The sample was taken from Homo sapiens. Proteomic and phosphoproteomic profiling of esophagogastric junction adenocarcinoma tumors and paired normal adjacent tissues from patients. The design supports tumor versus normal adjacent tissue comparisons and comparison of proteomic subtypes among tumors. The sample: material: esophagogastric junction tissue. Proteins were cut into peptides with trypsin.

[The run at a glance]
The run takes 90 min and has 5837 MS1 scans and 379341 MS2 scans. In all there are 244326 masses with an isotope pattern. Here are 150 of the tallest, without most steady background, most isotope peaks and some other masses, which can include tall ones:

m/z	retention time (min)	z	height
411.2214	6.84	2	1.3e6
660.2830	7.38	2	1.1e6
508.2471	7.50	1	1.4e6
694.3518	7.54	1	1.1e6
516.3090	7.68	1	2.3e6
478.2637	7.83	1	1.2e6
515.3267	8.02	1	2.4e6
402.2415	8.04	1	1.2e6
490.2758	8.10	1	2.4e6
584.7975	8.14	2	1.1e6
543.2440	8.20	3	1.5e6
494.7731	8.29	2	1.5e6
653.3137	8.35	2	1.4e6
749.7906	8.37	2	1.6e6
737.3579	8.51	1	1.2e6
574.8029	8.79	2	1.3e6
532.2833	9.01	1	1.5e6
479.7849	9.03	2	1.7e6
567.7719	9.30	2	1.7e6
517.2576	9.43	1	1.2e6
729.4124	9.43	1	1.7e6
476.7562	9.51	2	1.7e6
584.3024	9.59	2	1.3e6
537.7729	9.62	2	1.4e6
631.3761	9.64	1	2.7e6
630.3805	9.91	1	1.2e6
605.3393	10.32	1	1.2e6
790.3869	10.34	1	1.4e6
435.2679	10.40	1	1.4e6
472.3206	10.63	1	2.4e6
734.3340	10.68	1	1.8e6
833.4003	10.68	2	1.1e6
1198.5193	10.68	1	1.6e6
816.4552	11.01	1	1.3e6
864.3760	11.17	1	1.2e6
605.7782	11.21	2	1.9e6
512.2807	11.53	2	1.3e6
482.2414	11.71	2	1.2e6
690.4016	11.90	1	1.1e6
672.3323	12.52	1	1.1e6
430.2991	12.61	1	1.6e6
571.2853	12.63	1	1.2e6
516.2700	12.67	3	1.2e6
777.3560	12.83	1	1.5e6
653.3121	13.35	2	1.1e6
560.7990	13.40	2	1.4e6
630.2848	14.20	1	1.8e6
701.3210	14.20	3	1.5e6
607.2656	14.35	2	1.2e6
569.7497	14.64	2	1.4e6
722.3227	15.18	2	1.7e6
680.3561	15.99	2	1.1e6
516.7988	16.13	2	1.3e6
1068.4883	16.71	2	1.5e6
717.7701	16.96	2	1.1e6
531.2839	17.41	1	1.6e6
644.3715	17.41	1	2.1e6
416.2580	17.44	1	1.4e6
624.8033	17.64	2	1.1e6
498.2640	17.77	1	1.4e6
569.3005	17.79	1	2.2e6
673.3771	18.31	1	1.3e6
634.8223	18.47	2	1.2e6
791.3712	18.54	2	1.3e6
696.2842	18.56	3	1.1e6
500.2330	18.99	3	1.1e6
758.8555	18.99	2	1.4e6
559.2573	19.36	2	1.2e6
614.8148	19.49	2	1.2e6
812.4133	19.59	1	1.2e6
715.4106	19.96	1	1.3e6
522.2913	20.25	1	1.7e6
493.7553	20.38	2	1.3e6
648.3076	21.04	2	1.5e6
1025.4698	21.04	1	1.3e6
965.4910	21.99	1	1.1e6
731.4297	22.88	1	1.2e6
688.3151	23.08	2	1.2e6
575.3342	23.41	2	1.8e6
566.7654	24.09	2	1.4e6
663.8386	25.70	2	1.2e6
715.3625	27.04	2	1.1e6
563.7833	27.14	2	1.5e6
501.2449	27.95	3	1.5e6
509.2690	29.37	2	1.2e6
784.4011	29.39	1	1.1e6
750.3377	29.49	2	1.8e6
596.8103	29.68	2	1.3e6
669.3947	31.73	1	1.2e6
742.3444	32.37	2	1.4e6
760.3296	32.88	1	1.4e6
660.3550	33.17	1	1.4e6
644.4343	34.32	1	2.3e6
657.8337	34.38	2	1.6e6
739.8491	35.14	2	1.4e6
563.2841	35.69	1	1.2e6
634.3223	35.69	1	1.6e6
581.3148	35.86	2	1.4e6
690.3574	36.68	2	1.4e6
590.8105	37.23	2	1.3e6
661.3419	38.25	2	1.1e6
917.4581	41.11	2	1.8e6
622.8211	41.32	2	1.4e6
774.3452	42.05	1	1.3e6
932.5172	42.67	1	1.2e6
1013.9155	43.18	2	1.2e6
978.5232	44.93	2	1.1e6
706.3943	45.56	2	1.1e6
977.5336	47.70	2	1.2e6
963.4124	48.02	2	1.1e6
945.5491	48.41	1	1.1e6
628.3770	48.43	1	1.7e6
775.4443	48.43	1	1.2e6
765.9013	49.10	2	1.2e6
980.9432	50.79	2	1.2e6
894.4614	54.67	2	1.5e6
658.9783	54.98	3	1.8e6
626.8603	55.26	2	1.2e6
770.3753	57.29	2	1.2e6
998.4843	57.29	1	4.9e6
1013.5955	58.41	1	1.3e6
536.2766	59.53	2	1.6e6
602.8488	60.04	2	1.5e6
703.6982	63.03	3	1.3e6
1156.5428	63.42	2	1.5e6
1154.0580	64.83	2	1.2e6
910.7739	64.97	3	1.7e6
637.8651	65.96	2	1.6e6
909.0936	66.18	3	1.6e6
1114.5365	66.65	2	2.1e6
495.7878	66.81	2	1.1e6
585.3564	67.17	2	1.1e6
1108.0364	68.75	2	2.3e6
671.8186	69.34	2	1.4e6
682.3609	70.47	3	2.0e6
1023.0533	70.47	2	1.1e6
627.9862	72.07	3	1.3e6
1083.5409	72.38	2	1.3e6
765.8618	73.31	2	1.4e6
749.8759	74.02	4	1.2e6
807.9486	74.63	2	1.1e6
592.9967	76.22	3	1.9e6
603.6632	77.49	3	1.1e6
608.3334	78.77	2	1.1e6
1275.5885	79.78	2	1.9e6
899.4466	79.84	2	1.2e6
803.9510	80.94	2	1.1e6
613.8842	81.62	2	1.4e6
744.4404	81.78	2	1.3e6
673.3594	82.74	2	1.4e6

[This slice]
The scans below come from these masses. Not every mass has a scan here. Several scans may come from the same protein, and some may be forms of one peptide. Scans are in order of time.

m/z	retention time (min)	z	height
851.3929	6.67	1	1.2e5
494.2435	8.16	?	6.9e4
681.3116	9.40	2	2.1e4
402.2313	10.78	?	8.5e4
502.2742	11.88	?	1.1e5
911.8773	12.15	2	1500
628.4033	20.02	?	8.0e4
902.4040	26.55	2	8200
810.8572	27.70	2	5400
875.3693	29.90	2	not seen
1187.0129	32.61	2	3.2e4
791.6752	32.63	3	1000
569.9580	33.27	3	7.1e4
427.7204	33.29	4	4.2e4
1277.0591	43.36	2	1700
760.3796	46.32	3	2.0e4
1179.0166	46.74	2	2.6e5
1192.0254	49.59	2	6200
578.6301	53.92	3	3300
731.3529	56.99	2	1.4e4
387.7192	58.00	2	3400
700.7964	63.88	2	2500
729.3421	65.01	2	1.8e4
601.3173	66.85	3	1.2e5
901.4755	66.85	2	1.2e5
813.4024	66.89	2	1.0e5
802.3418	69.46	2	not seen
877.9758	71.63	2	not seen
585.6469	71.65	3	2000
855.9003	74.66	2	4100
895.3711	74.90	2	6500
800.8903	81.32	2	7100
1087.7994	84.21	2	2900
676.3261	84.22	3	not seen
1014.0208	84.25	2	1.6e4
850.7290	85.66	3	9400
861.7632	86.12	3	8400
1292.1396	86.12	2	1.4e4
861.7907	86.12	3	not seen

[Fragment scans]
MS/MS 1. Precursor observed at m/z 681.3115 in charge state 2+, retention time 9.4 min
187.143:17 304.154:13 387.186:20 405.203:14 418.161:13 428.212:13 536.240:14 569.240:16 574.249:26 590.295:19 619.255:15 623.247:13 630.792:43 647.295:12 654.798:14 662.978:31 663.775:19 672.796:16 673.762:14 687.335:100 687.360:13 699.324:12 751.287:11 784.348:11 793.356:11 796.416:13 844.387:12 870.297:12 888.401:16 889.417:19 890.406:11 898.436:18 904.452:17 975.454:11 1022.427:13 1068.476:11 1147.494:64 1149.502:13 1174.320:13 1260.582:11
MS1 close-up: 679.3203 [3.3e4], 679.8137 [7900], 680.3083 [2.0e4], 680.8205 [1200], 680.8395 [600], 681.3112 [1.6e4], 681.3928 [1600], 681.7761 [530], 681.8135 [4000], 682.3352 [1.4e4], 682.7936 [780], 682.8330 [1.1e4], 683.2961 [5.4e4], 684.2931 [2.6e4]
Peptide candidates: {"TLGDSSNPGQTER": 0.99}
What each peak is: 405.203 = y3, 590.295 = y5, 687.335 = y6, 888.401 = y8, 975.454 = y9, 1147.494 = y11, 574.249 = y11^2, 1260.582 = y12, 630.792 = y12^2, 387.186 = b4, 784.348 = y7-NH3, 187.143 = a2, 672.796 = prec-NH3^2

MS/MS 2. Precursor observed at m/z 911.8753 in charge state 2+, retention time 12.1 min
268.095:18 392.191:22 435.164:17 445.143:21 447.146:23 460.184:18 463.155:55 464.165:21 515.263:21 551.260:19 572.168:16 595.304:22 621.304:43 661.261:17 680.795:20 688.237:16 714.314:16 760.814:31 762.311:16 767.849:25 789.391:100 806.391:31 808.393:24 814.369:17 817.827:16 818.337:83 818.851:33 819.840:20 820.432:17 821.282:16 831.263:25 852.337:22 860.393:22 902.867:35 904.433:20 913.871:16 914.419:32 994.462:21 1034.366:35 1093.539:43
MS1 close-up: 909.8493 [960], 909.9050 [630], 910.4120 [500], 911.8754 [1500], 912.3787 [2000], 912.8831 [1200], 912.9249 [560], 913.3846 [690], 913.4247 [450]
Peptide candidates: {"STNC[+57.0215]PEC[+57.0215]NAPAQTNMK": 0.80, "something unlisted": 0.20}
What each peak is: 392.191 = y3, 621.304 = y5, 789.391 = y7, 680.795 = y12^2, 760.814 = y13^2, 817.827 = y14^2, 463.155 = b4, 1034.366 = b9, 445.143 = b4-H2O, 831.263 = b7-H2O, 435.164 = a4, 902.867 = prec-H2O^2

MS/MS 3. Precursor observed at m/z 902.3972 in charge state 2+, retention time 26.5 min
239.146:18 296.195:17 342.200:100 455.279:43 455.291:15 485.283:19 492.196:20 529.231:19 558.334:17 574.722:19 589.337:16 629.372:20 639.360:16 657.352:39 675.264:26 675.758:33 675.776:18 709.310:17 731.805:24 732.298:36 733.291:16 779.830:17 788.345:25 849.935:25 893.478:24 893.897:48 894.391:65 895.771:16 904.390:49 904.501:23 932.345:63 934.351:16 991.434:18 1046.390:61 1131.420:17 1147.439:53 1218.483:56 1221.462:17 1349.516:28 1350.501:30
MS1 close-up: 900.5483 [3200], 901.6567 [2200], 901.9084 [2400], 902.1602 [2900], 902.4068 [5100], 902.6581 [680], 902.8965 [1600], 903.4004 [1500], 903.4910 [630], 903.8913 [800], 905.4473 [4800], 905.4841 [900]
Peptide candidates: {"EVIIMATNC[+57.0215]ENC[+57.0215]GHR": 0.99}
What each peak is: 529.231 = y4, 932.345 = y7, 1046.390 = y8, 1147.439 = y9, 1218.483 = y10, 1349.516 = y11, 675.264 = y11^2, 731.805 = y12^2, 788.345 = y13^2, 342.200 = b3, 455.291 = b4, 779.830 = y13-NH3^2, 639.360 = b6-H2O, 893.897 = prec-NH3^2, 894.391 = prec-NH3^2 iso1

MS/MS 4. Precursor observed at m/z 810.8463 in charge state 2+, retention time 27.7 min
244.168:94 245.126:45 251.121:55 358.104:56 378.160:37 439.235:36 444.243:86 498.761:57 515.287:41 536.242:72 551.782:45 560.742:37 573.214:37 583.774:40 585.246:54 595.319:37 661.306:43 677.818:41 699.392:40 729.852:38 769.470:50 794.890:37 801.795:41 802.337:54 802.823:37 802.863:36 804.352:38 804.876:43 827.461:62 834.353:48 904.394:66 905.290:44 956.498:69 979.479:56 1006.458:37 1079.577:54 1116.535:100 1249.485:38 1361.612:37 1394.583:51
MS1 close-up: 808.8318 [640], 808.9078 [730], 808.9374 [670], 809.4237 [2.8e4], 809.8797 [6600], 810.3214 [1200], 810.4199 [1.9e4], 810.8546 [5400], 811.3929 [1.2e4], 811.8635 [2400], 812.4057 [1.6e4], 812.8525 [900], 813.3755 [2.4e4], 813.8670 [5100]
Peptide candidates: {"EMDEC[+57.0215]EQALAAEPK": 0.99}
What each peak is: 244.168 = y2, 444.243 = y4, 515.287 = y5, 699.392 = y7, 827.461 = y8, 956.498 = y9, 1116.535 = y10, 358.104 = b3-H2O, 802.337 = prec-NH3^2

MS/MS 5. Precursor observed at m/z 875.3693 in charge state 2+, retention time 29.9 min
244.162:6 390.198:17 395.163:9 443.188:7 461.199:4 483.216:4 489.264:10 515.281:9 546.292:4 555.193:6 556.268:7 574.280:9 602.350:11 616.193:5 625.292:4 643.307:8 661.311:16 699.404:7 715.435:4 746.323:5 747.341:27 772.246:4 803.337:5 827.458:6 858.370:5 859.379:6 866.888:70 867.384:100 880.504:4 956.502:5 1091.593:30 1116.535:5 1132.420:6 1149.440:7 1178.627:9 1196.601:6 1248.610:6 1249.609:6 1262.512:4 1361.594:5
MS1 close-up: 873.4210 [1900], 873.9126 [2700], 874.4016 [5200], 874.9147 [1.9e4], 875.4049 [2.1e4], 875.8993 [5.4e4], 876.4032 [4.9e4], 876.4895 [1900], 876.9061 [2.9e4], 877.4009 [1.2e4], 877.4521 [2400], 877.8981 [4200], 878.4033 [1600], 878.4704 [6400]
Against scan 4, the neutral mass is about 129.05 Da heavier. The peaks in common include scan 4's y2, y5, y7, y8, y9 and y10.
Peptide candidates: {"EEMDEC[+57.0215]EQALAAEPK": 0.90}
What each peak is: 244.162 = y2, 515.281 = y5, 699.404 = y7, 827.458 = y8, 956.502 = y9, 1116.535 = y10, 746.323 = y13^2, 616.193 = b5-H2O

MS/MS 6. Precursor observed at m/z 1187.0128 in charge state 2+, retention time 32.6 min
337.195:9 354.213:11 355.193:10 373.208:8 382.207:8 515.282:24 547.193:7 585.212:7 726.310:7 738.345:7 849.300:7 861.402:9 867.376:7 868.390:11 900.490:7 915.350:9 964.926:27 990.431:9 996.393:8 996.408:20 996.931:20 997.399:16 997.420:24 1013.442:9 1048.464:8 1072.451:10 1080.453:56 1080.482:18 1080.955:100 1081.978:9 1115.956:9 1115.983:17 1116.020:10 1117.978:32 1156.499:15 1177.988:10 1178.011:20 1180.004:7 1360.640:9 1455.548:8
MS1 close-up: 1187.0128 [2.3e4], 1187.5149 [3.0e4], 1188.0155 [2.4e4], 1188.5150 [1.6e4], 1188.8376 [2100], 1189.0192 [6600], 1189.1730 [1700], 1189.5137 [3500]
Peptide candidates: {"AAAPAPEEEM[+15.9949]DEC[+57.0215]EQALAAEPK": 0.90}
What each peak is: 373.208 = y3, 515.282 = y5, 996.408 = y17^2, 1080.453 = y19^2, 1115.983 = y20^2, 382.207 = b5, 1013.442 = b10, 355.193 = y3-H2O, 1048.464 = y19-CH4SO^2, 354.213 = a5, 1178.011 = prec-H2O^2, 1080.955 = y19^2 iso1

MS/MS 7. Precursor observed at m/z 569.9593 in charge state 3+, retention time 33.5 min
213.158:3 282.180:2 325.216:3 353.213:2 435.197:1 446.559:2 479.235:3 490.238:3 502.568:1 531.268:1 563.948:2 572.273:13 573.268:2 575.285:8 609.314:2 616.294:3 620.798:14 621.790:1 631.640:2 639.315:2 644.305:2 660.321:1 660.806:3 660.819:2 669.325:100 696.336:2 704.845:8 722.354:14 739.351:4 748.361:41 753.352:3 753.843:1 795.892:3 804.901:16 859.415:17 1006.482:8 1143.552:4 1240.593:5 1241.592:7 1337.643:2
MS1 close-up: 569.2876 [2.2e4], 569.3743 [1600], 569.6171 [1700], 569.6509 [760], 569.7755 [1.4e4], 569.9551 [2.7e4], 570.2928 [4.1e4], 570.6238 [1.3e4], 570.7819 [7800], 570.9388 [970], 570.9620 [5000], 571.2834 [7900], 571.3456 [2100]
Peptide candidates: {"VLSAPPHFHFGQTNR": 0.99}
What each peak is: 575.285 = y5, 722.354 = y6, 859.415 = y7, 1006.482 = y8, 572.273 = y9^2, 1240.593 = y10, 620.798 = y10^2, 1337.643 = y11, 669.325 = y11^2, 704.845 = y12^2, 748.361 = y13^2, 804.901 = y14^2, 213.158 = b2, 660.321 = y11-H2O^2, 660.819 = y11-NH3^2, 696.336 = y12-NH3^2, 739.351 = y13-H2O^2, 795.892 = y14-H2O^2, 282.180 = b3-H2O, 353.213 = b4-H2O, 479.235 = internal PPHF, 616.294 = internal PPHFH, 1241.592 = y10 iso1

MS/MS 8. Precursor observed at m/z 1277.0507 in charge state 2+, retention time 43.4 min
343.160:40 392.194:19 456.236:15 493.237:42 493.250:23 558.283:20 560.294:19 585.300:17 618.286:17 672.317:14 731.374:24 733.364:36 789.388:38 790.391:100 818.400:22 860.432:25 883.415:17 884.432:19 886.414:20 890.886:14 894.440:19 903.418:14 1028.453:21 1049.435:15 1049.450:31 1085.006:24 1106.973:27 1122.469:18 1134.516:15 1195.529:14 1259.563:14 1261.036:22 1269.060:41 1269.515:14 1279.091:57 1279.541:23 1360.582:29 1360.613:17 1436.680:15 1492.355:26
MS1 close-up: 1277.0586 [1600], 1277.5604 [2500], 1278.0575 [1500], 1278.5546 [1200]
Peptide candidates: {"NEVLQFSTNC[+57.0215]PEC[+57.0215]NAPAQTNMK": 0.90}
What each peak is: 392.194 = y3, 493.250 = y4, 789.388 = y7, 860.432 = y8, 1134.516 = y10, 1360.613 = y12, 1049.450 = y18^2, 343.160 = b3, 731.374 = b6, 818.400 = b7

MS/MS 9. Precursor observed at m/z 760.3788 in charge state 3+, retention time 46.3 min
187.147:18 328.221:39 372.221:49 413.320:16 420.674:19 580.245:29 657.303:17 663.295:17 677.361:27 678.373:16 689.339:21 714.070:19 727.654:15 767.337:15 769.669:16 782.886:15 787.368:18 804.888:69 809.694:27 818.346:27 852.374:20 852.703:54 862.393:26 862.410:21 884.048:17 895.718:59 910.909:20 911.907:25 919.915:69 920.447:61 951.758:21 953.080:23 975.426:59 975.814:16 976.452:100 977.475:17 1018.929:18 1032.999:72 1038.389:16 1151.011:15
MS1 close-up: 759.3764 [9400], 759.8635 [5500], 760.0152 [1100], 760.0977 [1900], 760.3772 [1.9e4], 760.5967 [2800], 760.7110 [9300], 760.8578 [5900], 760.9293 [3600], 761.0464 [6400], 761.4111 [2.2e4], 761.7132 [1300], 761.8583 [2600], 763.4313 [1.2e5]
Peptide candidates: {"TLIIDDPSGNSFVENPHAPQK": 0.90}
What each peak is: 372.221 = y3, 677.361 = y6, 920.447 = y8, 804.888 = y15^2, 862.410 = y16^2, 919.915 = y17^2, 976.452 = y18^2, 1032.999 = y19^2, 328.221 = b3, 910.909 = y17-H2O^2, 187.147 = a2

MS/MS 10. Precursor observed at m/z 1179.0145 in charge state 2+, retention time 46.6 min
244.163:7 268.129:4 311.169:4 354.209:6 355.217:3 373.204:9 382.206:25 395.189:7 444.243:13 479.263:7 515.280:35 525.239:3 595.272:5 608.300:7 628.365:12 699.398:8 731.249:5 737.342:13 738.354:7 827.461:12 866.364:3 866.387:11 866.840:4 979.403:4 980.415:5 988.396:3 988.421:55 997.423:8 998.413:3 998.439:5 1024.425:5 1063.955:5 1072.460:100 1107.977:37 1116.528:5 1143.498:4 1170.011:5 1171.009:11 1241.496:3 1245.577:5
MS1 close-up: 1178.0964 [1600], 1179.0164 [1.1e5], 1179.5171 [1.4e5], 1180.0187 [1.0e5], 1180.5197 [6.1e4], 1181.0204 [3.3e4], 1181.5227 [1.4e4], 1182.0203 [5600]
Against scan 6, this peptide measures about 16.00 Da lighter. Shared peaks include scan 6's b5, y3 and y5. Moved by the same mass, divided by the ion's charge: that scan's b10 to 997.423, y17^2 to 988.421, y19^2 to 1072.460, y20^2 to 1107.977.
Peptide candidates: {"AAAPAPEEEMDEC[+57.0215]EQALAAEPK": 0.99}
What each peak is: 244.163 = y2, 373.204 = y3, 444.243 = y4, 515.280 = y5, 628.365 = y6, 699.398 = y7, 827.461 = y8, 1116.528 = y10, 1245.577 = y11, 988.421 = y17^2, 1072.460 = y19^2, 1107.977 = y20^2, 1143.498 = y21^2, 311.169 = b4, 382.206 = b5, 479.263 = b6, 608.300 = b7, 737.342 = b8, 866.387 = b9, 997.423 = b10, 1241.496 = b12, 866.364 = y15-H2O^2, 866.840 = y15-NH3^2, 1063.955 = y19-NH3^2, 979.403 = b10-H2O, 354.209 = a5, 1170.011 = prec-H2O^2, 395.189 = internal PAPE, 731.249 = internal PEEEMD

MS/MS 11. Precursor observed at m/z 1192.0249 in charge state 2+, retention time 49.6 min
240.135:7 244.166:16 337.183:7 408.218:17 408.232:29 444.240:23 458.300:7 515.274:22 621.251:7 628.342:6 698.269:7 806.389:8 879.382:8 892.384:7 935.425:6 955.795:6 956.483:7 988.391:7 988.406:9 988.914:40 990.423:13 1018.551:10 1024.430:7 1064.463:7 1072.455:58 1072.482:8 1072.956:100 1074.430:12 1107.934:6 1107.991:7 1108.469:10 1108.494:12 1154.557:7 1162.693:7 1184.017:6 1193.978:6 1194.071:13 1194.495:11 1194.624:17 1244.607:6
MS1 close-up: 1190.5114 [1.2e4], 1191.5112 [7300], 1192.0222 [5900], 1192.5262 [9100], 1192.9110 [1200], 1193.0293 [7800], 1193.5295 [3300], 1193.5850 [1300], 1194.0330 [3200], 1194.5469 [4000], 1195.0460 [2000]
Peptide candidates: {"[+26.0157]-AAAPAPEEEMDEC[+57.0215]EQALAAEPK": 0.35, "something unlisted": 0.65}
What each peak is: 244.166 = y2, 444.240 = y4, 515.274 = y5, 956.483 = y9, 988.406 = y17^2, 1072.455 = y19^2, 1107.991 = y20^2, 240.135 = b3, 337.183 = b4, 408.218 = b5, 892.384 = b9, 1072.956 = y19^2 iso1, 1108.494 = y20^2 iso1

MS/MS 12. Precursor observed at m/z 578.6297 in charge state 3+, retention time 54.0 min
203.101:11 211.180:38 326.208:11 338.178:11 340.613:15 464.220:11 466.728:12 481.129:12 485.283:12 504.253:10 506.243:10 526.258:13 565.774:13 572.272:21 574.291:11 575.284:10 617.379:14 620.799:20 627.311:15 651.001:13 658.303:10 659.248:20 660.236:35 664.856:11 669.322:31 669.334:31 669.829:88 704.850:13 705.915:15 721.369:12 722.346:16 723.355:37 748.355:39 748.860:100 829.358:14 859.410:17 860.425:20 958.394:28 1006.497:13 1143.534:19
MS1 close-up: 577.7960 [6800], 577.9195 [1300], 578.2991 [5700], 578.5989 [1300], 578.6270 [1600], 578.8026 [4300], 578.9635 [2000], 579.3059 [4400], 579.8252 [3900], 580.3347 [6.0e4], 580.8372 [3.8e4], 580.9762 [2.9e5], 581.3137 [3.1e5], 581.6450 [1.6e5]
Relative to scan 7, this peptide measures about 26.01 Da heavier. Recurring here: scan 7's y6, y7, y8, y9^2, y10^2, y11^2, y12^2 and y13^2.
Peptide candidates: {"[+26.0157]-VLSAPPHFHFGQTNR": 0.85, "something unlisted": 0.15}
What each peak is: 575.284 = y5, 722.346 = y6, 859.410 = y7, 1006.497 = y8, 1143.534 = y9, 572.272 = y9^2, 620.799 = y10^2, 669.334 = y11^2, 704.850 = y12^2, 748.355 = y13^2, 326.208 = b3, 723.355 = b13^2, 211.180 = a2

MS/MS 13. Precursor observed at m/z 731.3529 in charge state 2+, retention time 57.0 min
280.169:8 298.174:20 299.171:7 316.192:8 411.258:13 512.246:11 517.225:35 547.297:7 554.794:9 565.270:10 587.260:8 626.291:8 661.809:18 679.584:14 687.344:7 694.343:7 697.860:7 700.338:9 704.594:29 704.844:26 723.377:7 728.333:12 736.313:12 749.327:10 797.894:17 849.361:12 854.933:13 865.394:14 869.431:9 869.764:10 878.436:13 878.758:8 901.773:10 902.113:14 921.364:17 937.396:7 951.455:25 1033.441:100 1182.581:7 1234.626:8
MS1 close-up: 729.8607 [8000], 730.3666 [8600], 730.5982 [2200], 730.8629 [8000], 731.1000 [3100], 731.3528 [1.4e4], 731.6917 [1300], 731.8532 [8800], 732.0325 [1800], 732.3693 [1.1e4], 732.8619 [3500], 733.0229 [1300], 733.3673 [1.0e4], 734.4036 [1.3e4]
Peptide candidates: {"LTTLPSDFC[+57.0215]GLTH": 0.80, "something unlisted": 0.20}
What each peak is: 587.260 = y5, 849.361 = y7, 1033.441 = y9, 517.225 = y9^2, 316.192 = b3, 298.174 = b3-H2O, 411.258 = b4-H2O

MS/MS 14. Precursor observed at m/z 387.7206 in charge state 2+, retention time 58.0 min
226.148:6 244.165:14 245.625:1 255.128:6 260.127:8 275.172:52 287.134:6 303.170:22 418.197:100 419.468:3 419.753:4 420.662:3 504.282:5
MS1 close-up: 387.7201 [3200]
Peptide candidates: no confident match

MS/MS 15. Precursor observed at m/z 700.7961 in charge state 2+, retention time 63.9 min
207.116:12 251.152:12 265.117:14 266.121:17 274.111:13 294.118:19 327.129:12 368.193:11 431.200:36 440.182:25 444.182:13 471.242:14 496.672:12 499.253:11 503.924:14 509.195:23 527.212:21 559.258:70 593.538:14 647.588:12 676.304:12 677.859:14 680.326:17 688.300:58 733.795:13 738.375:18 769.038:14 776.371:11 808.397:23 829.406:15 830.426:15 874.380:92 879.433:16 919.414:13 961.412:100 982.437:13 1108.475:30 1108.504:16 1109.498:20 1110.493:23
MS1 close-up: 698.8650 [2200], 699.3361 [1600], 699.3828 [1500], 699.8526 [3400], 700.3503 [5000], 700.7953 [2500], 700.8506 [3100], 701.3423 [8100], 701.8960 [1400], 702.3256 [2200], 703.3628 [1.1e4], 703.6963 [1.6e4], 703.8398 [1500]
Peptide candidates: {"EYFSWEGAFQH": 0.99}
What each peak is: 431.200 = y3, 559.258 = y5, 688.300 = y6, 874.380 = y7, 961.412 = y8, 1108.475 = y9, 440.182 = b3, 527.212 = b4, 266.121 = y2-H2O, 509.195 = b4-H2O, 265.117 = a2, 444.182 = internal WEGA

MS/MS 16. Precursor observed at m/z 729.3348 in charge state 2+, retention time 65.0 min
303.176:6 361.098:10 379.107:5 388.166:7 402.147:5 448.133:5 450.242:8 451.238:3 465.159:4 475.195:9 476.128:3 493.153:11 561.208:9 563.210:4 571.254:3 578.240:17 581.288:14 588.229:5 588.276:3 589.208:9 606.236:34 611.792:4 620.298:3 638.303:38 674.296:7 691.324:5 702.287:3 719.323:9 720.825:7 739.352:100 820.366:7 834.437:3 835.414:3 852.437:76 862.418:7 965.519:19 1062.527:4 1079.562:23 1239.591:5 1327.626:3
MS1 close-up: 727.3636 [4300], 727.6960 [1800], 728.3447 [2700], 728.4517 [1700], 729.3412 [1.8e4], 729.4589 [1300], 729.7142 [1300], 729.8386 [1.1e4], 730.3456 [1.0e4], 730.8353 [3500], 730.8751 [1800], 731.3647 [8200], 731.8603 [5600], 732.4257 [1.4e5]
Peptide candidates: {"MSC[+57.0215]NLITGMFQR": 0.99}
What each peak is: 303.176 = y2, 450.242 = y3, 581.288 = y4, 638.303 = y5, 739.352 = y6, 852.437 = y7, 965.519 = y8, 1079.562 = y9, 1239.591 = y10, 620.298 = y10^2, 379.107 = b3, 493.153 = b4, 606.236 = b5, 719.323 = b6, 820.366 = b7, 835.414 = y7-NH3, 1062.527 = y9-NH3, 611.792 = y10-NH3^2, 361.098 = b3-H2O, 476.128 = b4-NH3, 588.229 = b5-H2O, 589.208 = b5-NH3, 702.287 = b6-NH3, 465.159 = a4, 578.240 = a5, 691.324 = a6, 720.825 = prec-NH3^2, 388.166 = internal C[+57.0215]NL, 475.195 = internal SC[+57.0215]NL

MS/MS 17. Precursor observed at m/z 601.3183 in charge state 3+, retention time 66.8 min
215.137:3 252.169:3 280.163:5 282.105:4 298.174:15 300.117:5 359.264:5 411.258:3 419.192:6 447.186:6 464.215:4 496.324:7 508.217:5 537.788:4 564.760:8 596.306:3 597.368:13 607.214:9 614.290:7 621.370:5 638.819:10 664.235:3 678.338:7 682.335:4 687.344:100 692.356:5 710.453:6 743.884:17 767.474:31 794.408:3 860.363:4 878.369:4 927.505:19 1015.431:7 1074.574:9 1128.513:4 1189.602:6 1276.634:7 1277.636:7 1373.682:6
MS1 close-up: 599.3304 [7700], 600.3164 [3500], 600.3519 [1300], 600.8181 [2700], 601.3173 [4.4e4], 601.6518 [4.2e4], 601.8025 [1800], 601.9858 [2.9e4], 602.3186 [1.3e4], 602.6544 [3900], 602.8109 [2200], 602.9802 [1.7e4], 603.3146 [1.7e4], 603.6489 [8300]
Peptide candidates: {"LTTLPSDFC[+57.0215]GLTHLVK": 0.99}
What each peak is: 359.264 = y3, 496.324 = y4, 597.368 = y5, 710.453 = y6, 767.474 = y7, 927.505 = y8, 1074.574 = y9, 537.788 = y9^2, 1189.602 = y10, 1276.634 = y11, 638.819 = y11^2, 1373.682 = y12, 687.344 = y12^2, 743.884 = y13^2, 794.408 = y14^2, 215.137 = b2, 678.338 = y12-H2O^2, 298.174 = b3-H2O, 411.258 = b4-H2O, 282.105 = internal PSD-H2O, 300.117 = internal PSD, 447.186 = internal PSDF, 607.214 = internal PSDFC[+57.0215], 664.235 = internal PSDFC[+57.0215]G, 1277.636 = y11 iso1

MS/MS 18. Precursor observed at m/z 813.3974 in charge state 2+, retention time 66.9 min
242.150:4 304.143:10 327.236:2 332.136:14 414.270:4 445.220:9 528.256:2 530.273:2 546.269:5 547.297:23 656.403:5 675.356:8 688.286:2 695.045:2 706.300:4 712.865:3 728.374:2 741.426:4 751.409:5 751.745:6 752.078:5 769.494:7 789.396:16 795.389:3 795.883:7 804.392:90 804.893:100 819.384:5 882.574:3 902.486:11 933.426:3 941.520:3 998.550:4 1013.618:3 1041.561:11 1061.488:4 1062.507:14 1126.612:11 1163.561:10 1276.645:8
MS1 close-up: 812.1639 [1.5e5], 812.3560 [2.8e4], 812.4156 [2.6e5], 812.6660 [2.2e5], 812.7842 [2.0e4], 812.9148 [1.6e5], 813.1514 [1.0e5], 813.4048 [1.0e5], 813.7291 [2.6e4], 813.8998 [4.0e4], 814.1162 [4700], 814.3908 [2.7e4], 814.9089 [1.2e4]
Peptide candidates: {"W[+15.9949]FLTC[+57.0215]INQPQFR": 0.75, "something unlisted": 0.25}
What each peak is: 547.297 = y4, 675.356 = y5, 789.396 = y6, 902.486 = y7, 1062.507 = y8, 1163.561 = y9, 1276.645 = y10, 530.273 = y4-NH3, 332.136 = b2-H2O, 445.220 = b3-H2O, 546.269 = b4-H2O, 706.300 = b5-H2O, 819.384 = b6-H2O, 933.426 = b7-H2O, 1061.488 = b8-H2O, 804.392 = prec-H2O^2, 804.893 = prec-NH3^2

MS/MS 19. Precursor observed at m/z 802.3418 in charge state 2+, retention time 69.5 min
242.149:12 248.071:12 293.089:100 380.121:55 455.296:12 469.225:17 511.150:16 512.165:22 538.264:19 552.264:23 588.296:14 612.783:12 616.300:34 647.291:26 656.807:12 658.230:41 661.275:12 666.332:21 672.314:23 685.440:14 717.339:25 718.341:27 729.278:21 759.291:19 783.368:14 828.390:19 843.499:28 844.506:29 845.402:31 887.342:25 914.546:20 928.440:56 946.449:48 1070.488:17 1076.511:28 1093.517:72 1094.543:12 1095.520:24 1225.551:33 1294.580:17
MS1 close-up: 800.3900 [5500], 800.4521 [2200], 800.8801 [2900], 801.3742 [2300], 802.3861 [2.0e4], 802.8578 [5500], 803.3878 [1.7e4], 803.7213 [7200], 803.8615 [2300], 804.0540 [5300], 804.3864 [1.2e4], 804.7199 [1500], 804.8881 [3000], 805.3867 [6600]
Peptide candidates: {"FPEELTQTFMSC[+57.0215]N": 0.99}
What each peak is: 293.089 = y2, 380.121 = y3, 658.230 = y5, 759.291 = y6, 887.342 = y7, 616.300 = b5, 717.339 = b6, 845.402 = b7, 946.449 = b8, 1093.517 = b9, 828.390 = b7-NH3, 928.440 = b8-H2O, 1076.511 = b9-NH3, 1294.580 = b11-NH3, 248.071 = internal SC[+57.0215], 469.225 = internal PEEL

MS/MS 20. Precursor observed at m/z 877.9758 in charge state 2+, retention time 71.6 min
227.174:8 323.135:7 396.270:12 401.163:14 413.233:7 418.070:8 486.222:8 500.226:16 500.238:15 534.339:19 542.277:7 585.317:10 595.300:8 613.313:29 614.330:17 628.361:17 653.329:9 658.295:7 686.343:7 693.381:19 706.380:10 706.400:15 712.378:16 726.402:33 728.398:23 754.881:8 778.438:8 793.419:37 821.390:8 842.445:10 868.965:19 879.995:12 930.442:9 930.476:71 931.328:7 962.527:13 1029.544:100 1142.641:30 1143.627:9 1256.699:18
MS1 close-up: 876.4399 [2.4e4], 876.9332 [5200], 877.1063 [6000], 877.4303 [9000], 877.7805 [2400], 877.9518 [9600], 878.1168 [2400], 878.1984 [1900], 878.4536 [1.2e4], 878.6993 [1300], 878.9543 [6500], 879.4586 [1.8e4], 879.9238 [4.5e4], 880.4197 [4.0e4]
Peptide candidates: {"AEVAELLVHSGDFLVR": 0.99}
What each peak is: 534.339 = y4, 706.380 = y6, 793.419 = y7, 930.476 = y8, 1029.544 = y9, 1142.641 = y10, 628.361 = y11^2, 728.398 = y13^2, 842.445 = y15^2, 500.238 = b5, 613.313 = b6, 726.402 = b7, 962.527 = b9, 595.300 = b6-H2O, 868.965 = prec-H2O^2, 227.174 = internal LL

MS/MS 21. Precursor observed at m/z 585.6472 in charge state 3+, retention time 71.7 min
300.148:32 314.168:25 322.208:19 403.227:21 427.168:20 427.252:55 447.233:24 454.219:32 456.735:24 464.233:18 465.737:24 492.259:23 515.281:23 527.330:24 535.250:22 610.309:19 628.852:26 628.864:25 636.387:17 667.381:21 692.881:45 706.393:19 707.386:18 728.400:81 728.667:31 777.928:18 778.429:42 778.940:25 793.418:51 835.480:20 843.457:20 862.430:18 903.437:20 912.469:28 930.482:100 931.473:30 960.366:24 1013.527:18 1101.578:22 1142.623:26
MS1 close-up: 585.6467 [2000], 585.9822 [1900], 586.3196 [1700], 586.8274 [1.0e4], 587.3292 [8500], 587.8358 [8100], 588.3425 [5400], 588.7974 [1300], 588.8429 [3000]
Same neutral mass as scan 20, at another charge and at about the same time. Recurring here: scan 20's y6, y7, y8, y10 and y13^2.
Peptide candidates: {"AEVAELLVHSGDFLVR": 0.99}
What each peak is: 706.393 = y6, 793.418 = y7, 930.482 = y8, 465.737 = y8^2, 515.281 = y9^2, 1142.623 = y10, 692.881 = y12^2, 728.400 = y13^2, 777.928 = y14^2, 912.469 = y8-H2O, 456.735 = y8-H2O^2, 314.168 = internal AEL, 427.252 = internal AELL

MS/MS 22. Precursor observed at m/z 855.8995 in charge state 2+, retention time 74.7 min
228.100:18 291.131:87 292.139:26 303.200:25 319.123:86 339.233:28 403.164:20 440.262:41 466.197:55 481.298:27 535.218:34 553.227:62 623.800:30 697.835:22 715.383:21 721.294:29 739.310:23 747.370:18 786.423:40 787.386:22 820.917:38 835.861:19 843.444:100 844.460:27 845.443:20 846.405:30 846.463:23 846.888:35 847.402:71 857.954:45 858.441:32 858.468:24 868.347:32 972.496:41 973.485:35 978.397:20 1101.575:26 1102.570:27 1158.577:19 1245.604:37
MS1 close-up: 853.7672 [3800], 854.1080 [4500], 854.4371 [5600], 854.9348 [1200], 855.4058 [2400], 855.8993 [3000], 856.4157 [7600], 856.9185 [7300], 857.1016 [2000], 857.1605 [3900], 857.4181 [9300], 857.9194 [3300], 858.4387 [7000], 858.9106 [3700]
Peptide candidates: {"[+26.0157]-EYFSWEGAFQHVGK": 0.90}
What each peak is: 303.200 = y3, 440.262 = y4, 715.383 = y6, 786.423 = y7, 843.444 = y8, 972.496 = y9, 1158.577 = y10, 1245.604 = y11, 319.123 = b2, 466.197 = b3, 553.227 = b4, 739.310 = b5, 868.347 = b6, 535.218 = b4-H2O, 721.294 = b5-H2O, 978.397 = b8-H2O, 291.131 = a2, 846.888 = prec-H2O^2, 847.402 = prec-NH3^2

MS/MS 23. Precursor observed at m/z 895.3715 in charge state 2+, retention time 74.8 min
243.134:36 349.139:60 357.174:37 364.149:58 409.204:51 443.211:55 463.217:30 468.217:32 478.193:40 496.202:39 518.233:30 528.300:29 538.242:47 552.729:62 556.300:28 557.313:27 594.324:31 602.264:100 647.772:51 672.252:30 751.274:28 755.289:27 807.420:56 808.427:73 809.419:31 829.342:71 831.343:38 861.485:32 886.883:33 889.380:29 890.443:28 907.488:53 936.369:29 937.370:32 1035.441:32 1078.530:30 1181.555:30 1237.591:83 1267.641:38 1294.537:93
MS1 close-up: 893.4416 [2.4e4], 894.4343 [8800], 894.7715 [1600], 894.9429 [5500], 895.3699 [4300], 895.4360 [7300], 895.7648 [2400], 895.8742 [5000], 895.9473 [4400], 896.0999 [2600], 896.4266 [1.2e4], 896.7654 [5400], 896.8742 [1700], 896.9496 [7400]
Peptide candidates: {"VPAFEGDDGFC[+57.0215]VFESN": 0.85, "something unlisted": 0.15}
What each peak is: 349.139 = y3, 496.202 = y4, 755.289 = y6, 831.343 = b8, 1035.441 = b10, 1294.537 = b12, 478.193 = y4-H2O

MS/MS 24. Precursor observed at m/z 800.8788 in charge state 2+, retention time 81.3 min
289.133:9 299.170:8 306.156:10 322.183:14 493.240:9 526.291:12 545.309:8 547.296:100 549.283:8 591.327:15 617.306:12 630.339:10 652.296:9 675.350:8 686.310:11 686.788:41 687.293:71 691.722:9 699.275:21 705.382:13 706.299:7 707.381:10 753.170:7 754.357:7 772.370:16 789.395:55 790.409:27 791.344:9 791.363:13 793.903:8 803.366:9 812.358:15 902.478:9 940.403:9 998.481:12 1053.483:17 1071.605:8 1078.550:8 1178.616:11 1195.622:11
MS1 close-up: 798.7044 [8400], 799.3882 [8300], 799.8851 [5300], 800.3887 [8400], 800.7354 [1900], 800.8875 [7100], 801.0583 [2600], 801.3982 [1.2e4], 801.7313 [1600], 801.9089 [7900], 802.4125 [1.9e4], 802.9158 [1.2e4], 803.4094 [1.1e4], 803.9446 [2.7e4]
Peptide candidates: {"WFLTC[+47.9847]INQPQFR": 0.90}
What each peak is: 322.183 = y2, 547.296 = y4, 675.350 = y5, 789.395 = y6, 902.478 = y7, 699.275 = b5, 812.358 = b6, 772.370 = y6-NH3, 306.156 = a2

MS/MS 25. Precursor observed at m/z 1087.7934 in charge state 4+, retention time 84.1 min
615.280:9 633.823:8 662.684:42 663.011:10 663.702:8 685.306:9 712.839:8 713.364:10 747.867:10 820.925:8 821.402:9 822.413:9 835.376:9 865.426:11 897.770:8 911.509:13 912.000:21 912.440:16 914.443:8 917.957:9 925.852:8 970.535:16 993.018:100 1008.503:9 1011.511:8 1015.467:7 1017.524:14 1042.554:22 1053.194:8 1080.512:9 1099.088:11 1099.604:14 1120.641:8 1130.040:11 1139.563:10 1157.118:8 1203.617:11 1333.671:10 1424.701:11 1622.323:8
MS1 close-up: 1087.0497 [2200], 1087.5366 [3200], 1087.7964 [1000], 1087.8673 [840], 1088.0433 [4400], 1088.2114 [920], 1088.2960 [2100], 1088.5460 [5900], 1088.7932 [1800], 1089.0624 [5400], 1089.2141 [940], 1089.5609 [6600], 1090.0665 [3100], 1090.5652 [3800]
Peptide candidates: {"GSTPEAAAQVVQWVSFADSDIVPPASTWVFPTLGIMH[+57.0215]HNK": 0.15, "GSTPEAAAQVVQWVSFADSDIVPPASTWVFPTLGIMHH[+57.0215]NK": 0.15, "GSTPEAAAQVVQWVSFADSDIVPPASTWVFPTLGIM[+57.0215]HHNK": 0.05, "something unlisted": 0.65}
The doubt is over which residue is modified.
What each peak is, assuming the first: 1008.503 = y27^3, 685.306 = b8, 912.440 = b10, 1011.511 = b11, 1139.563 = b12, 1424.701 = b14, 1333.671 = y11-H2O

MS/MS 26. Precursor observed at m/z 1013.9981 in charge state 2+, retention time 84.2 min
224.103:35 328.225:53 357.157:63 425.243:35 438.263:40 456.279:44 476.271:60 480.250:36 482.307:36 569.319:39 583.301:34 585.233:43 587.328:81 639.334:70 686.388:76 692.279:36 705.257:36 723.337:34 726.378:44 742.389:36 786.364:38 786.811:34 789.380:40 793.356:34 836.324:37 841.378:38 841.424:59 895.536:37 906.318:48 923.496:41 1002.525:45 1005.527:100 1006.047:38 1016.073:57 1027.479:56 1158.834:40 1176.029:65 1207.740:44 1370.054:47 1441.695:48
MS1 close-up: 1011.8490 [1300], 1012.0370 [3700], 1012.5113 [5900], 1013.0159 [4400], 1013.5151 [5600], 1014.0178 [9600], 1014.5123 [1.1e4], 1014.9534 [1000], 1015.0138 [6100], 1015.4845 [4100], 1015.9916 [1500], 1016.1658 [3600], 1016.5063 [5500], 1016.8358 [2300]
Peptide candidates: {"TLLQMVGDAAAGMEYLESK": 0.90}
What each peak is: 476.271 = y4, 639.334 = y5, 1027.479 = y9, 786.364 = y15^2, 328.225 = b3, 456.279 = b4, 587.328 = b5, 686.388 = b6, 841.378 = y16-H2O^2, 438.263 = b4-H2O, 569.319 = b5-H2O, 726.378 = b7-NH3, 841.424 = b8-NH3

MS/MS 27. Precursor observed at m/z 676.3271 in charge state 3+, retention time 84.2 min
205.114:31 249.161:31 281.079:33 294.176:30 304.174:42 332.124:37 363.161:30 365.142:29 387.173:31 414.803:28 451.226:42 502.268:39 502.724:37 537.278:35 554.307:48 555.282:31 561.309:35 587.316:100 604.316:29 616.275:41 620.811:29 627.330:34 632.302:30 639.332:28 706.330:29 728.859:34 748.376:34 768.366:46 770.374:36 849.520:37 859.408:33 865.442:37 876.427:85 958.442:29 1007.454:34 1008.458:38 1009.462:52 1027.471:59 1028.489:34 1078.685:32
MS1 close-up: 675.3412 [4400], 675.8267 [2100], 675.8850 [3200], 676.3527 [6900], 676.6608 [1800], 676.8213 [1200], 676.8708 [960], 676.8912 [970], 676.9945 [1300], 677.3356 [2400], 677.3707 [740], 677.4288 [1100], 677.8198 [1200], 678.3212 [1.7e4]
The same neutral mass as scan 26, at another charge and at about the same time. The peaks in common include scan 26's b5, y5 and y9.
Peptide candidates: {"TLLQMVGDAAAGMEYLESK": 0.60, "something unlisted": 0.40}
What each peak is: 639.332 = y5, 768.366 = y6, 1027.471 = y9, 587.316 = b5, 1009.462 = y9-H2O

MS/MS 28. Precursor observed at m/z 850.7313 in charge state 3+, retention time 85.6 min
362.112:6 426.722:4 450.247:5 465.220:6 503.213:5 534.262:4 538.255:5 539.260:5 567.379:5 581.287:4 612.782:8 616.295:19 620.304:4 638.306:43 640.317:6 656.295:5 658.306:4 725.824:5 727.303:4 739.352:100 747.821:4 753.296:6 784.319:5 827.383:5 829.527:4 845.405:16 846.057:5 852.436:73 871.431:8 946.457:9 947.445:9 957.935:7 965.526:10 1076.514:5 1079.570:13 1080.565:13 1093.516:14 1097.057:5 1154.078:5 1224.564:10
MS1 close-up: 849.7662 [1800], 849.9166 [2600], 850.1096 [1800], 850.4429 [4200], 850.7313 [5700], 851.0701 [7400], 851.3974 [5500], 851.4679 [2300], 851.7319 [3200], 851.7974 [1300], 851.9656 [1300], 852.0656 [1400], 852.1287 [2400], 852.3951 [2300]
Compared with scan 19, this peptide measures about 946.50 Da heavier. Recurring here: that scan's b5, b7, b8 and b9.
Peptide candidates: {"FPEELTQTFMSC[+57.0215]NLITGMFQR": 0.99}
What each peak is: 450.247 = y3, 581.287 = y4, 638.306 = y5, 739.352 = y6, 852.436 = y7, 426.722 = y7^2, 965.526 = y8, 1079.570 = y9, 620.304 = y10^2, 503.213 = b4, 616.295 = b5, 845.405 = b7, 946.457 = b8, 1093.516 = b9, 1224.564 = b10, 827.383 = b7-H2O, 1076.514 = b9-NH3, 362.112 = internal SC[+57.0215]N, 1080.565 = y9 iso1

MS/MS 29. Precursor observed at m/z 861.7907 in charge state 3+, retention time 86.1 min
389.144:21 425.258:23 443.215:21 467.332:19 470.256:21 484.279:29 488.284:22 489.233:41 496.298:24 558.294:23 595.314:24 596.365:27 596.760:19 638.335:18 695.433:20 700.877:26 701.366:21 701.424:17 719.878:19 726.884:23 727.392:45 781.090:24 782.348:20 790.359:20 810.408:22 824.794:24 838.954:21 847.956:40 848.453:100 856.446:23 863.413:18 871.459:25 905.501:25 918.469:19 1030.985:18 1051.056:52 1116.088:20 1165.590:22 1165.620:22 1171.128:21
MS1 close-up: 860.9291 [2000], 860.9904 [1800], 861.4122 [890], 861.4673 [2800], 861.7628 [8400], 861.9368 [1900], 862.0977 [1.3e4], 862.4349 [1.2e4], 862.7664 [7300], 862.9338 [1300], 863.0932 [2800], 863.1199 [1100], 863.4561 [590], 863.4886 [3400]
Peptide candidates: {"EILQEYLEISSLVQDEVVAIHR": 0.90}
What each peak is: 425.258 = y3, 496.298 = y4, 1165.620 = y10, 726.884 = y13^2, 847.956 = y15^2, 1171.128 = y20^2, 484.279 = b4, 838.954 = y15-H2O^2, 595.314 = b5-H2O, 871.459 = b7-H2O, 443.215 = internal DEVV

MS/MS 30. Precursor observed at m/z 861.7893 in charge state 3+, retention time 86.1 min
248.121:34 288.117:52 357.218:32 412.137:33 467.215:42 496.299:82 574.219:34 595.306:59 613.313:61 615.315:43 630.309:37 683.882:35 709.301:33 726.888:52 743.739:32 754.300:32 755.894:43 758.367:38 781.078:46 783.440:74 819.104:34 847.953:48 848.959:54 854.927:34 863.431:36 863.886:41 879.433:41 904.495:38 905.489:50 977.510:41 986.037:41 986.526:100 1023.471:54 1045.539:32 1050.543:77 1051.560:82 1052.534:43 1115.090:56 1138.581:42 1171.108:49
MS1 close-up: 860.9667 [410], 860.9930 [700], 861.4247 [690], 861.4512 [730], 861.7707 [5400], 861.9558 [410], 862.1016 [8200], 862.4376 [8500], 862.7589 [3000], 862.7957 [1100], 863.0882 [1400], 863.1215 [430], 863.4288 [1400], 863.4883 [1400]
The same precursor as scan 29 and at about the same time. Shared peaks include scan 29's y4, y13^2, y15^2 and y20^2.
Peptide candidates: {"EILQEYLEISSLVQDEVVAIHR": 0.90}
What each peak is: 496.299 = y4, 726.888 = y13^2, 783.440 = y14^2, 847.953 = y15^2, 904.495 = y16^2, 986.037 = y17^2, 1050.543 = y18^2, 1171.108 = y20^2, 781.078 = y20^3, 613.313 = b5, 977.510 = y17-NH3^2, 595.306 = b5-H2O, 758.367 = b6-H2O

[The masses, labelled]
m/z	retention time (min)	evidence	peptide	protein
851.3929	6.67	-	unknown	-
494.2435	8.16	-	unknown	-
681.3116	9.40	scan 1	TLGDSSNPGQTER	ZPR1
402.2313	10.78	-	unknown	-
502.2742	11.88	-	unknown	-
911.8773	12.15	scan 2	STNC[+57.0215]PEC[+57.0215]NAPAQTNMK (uncertain)	ZPR1, if the peptide is right
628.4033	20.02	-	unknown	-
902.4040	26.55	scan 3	EVIIMATNC[+57.0215]ENC[+57.0215]GHR	ZPR1
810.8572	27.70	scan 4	EMDEC[+57.0215]EQALAAEPK	EEF1G
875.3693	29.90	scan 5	EEMDEC[+57.0215]EQALAAEPK	EEF1G
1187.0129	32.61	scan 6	AAAPAPEEEM[+15.9949]DEC[+57.0215]EQALAAEPK	EEF1G
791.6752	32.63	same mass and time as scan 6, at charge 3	AAAPAPEEEM[+15.9949]DEC[+57.0215]EQALAAEPK	EEF1G
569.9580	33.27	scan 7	VLSAPPHFHFGQTNR	EEF1G
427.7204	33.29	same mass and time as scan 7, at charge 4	VLSAPPHFHFGQTNR	EEF1G
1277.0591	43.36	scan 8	NEVLQFSTNC[+57.0215]PEC[+57.0215]NAPAQTNMK	ZPR1
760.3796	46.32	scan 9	TLIIDDPSGNSFVENPHAPQK	ZPR1
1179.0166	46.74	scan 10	AAAPAPEEEMDEC[+57.0215]EQALAAEPK	EEF1G
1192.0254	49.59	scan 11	[+26.0157]-AAAPAPEEEMDEC[+57.0215]EQALAAEPK (only a guess)	EEF1G, if the peptide is right
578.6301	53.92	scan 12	[+26.0157]-VLSAPPHFHFGQTNR	EEF1G
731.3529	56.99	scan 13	LTTLPSDFC[+57.0215]GLTH (uncertain)	LRRC59, if the peptide is right
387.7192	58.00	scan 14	unknown	-
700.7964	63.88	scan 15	EYFSWEGAFQH	EEF1G
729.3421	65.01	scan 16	MSC[+57.0215]NLITGMFQR	EEF1G
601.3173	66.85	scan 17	LTTLPSDFC[+57.0215]GLTHLVK	LRRC59
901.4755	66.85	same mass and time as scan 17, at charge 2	LTTLPSDFC[+57.0215]GLTHLVK	LRRC59
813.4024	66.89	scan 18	W[+15.9949]FLTC[+57.0215]INQPQFR (uncertain)	EEF1G, if the peptide is right
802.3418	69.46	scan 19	FPEELTQTFMSC[+57.0215]N	EEF1G
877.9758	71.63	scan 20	AEVAELLVHSGDFLVR	FES
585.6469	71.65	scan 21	AEVAELLVHSGDFLVR	FES
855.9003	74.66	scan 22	[+26.0157]-EYFSWEGAFQHVGK	EEF1G
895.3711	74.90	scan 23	VPAFEGDDGFC[+57.0215]VFESN	EEF1G
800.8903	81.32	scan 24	WFLTC[+47.9847]INQPQFR	EEF1G
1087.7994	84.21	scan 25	GSTPEAAAQVVQWVSFADSDIVPPASTWVFPTLGIMH[+57.0215]HNK (only a guess)	EEF1G, if the peptide is right
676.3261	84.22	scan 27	TLLQMVGDAAAGMEYLESK (uncertain)	FES, if the peptide is right
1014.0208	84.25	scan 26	TLLQMVGDAAAGMEYLESK	FES
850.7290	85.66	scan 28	FPEELTQTFMSC[+57.0215]NLITGMFQR	EEF1G
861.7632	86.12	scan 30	EILQEYLEISSLVQDEVVAIHR	FES
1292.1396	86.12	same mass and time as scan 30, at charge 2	EILQEYLEISSLVQDEVVAIHR	FES
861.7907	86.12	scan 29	EILQEYLEISSLVQDEVVAIHR	FES

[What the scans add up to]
- Scans 1, 3, 8 and 9: 4 peptides of Zinc finger protein ZPR1 (ZPR1, O75312). These scans cover residues 193-213, 250-271, 280-294 and 371-383 of its 459 residues. Scan 2 may belong here too.
- Scans 4, 5, 6, 7, 10, 12, 15, 16, 19, 22, 23, 24 and 28: 11 peptides of Elongation factor 1-gamma (EEF1G, P26641). These scans cover residues 31-45, 58-73, 190-201, 254-275, 328-348 and 415-428 of its 437 residues. Scans 11, 18 and 25 may belong here too.
- Scans 20, 21, 26, 29 and 30: 3 peptides of Tyrosine-protein kinase Fes/Fps (FES, P07332). These scans cover residues 225-246, 468-483 and 659-677 of its 822 residues. Scan 27 may belong here too.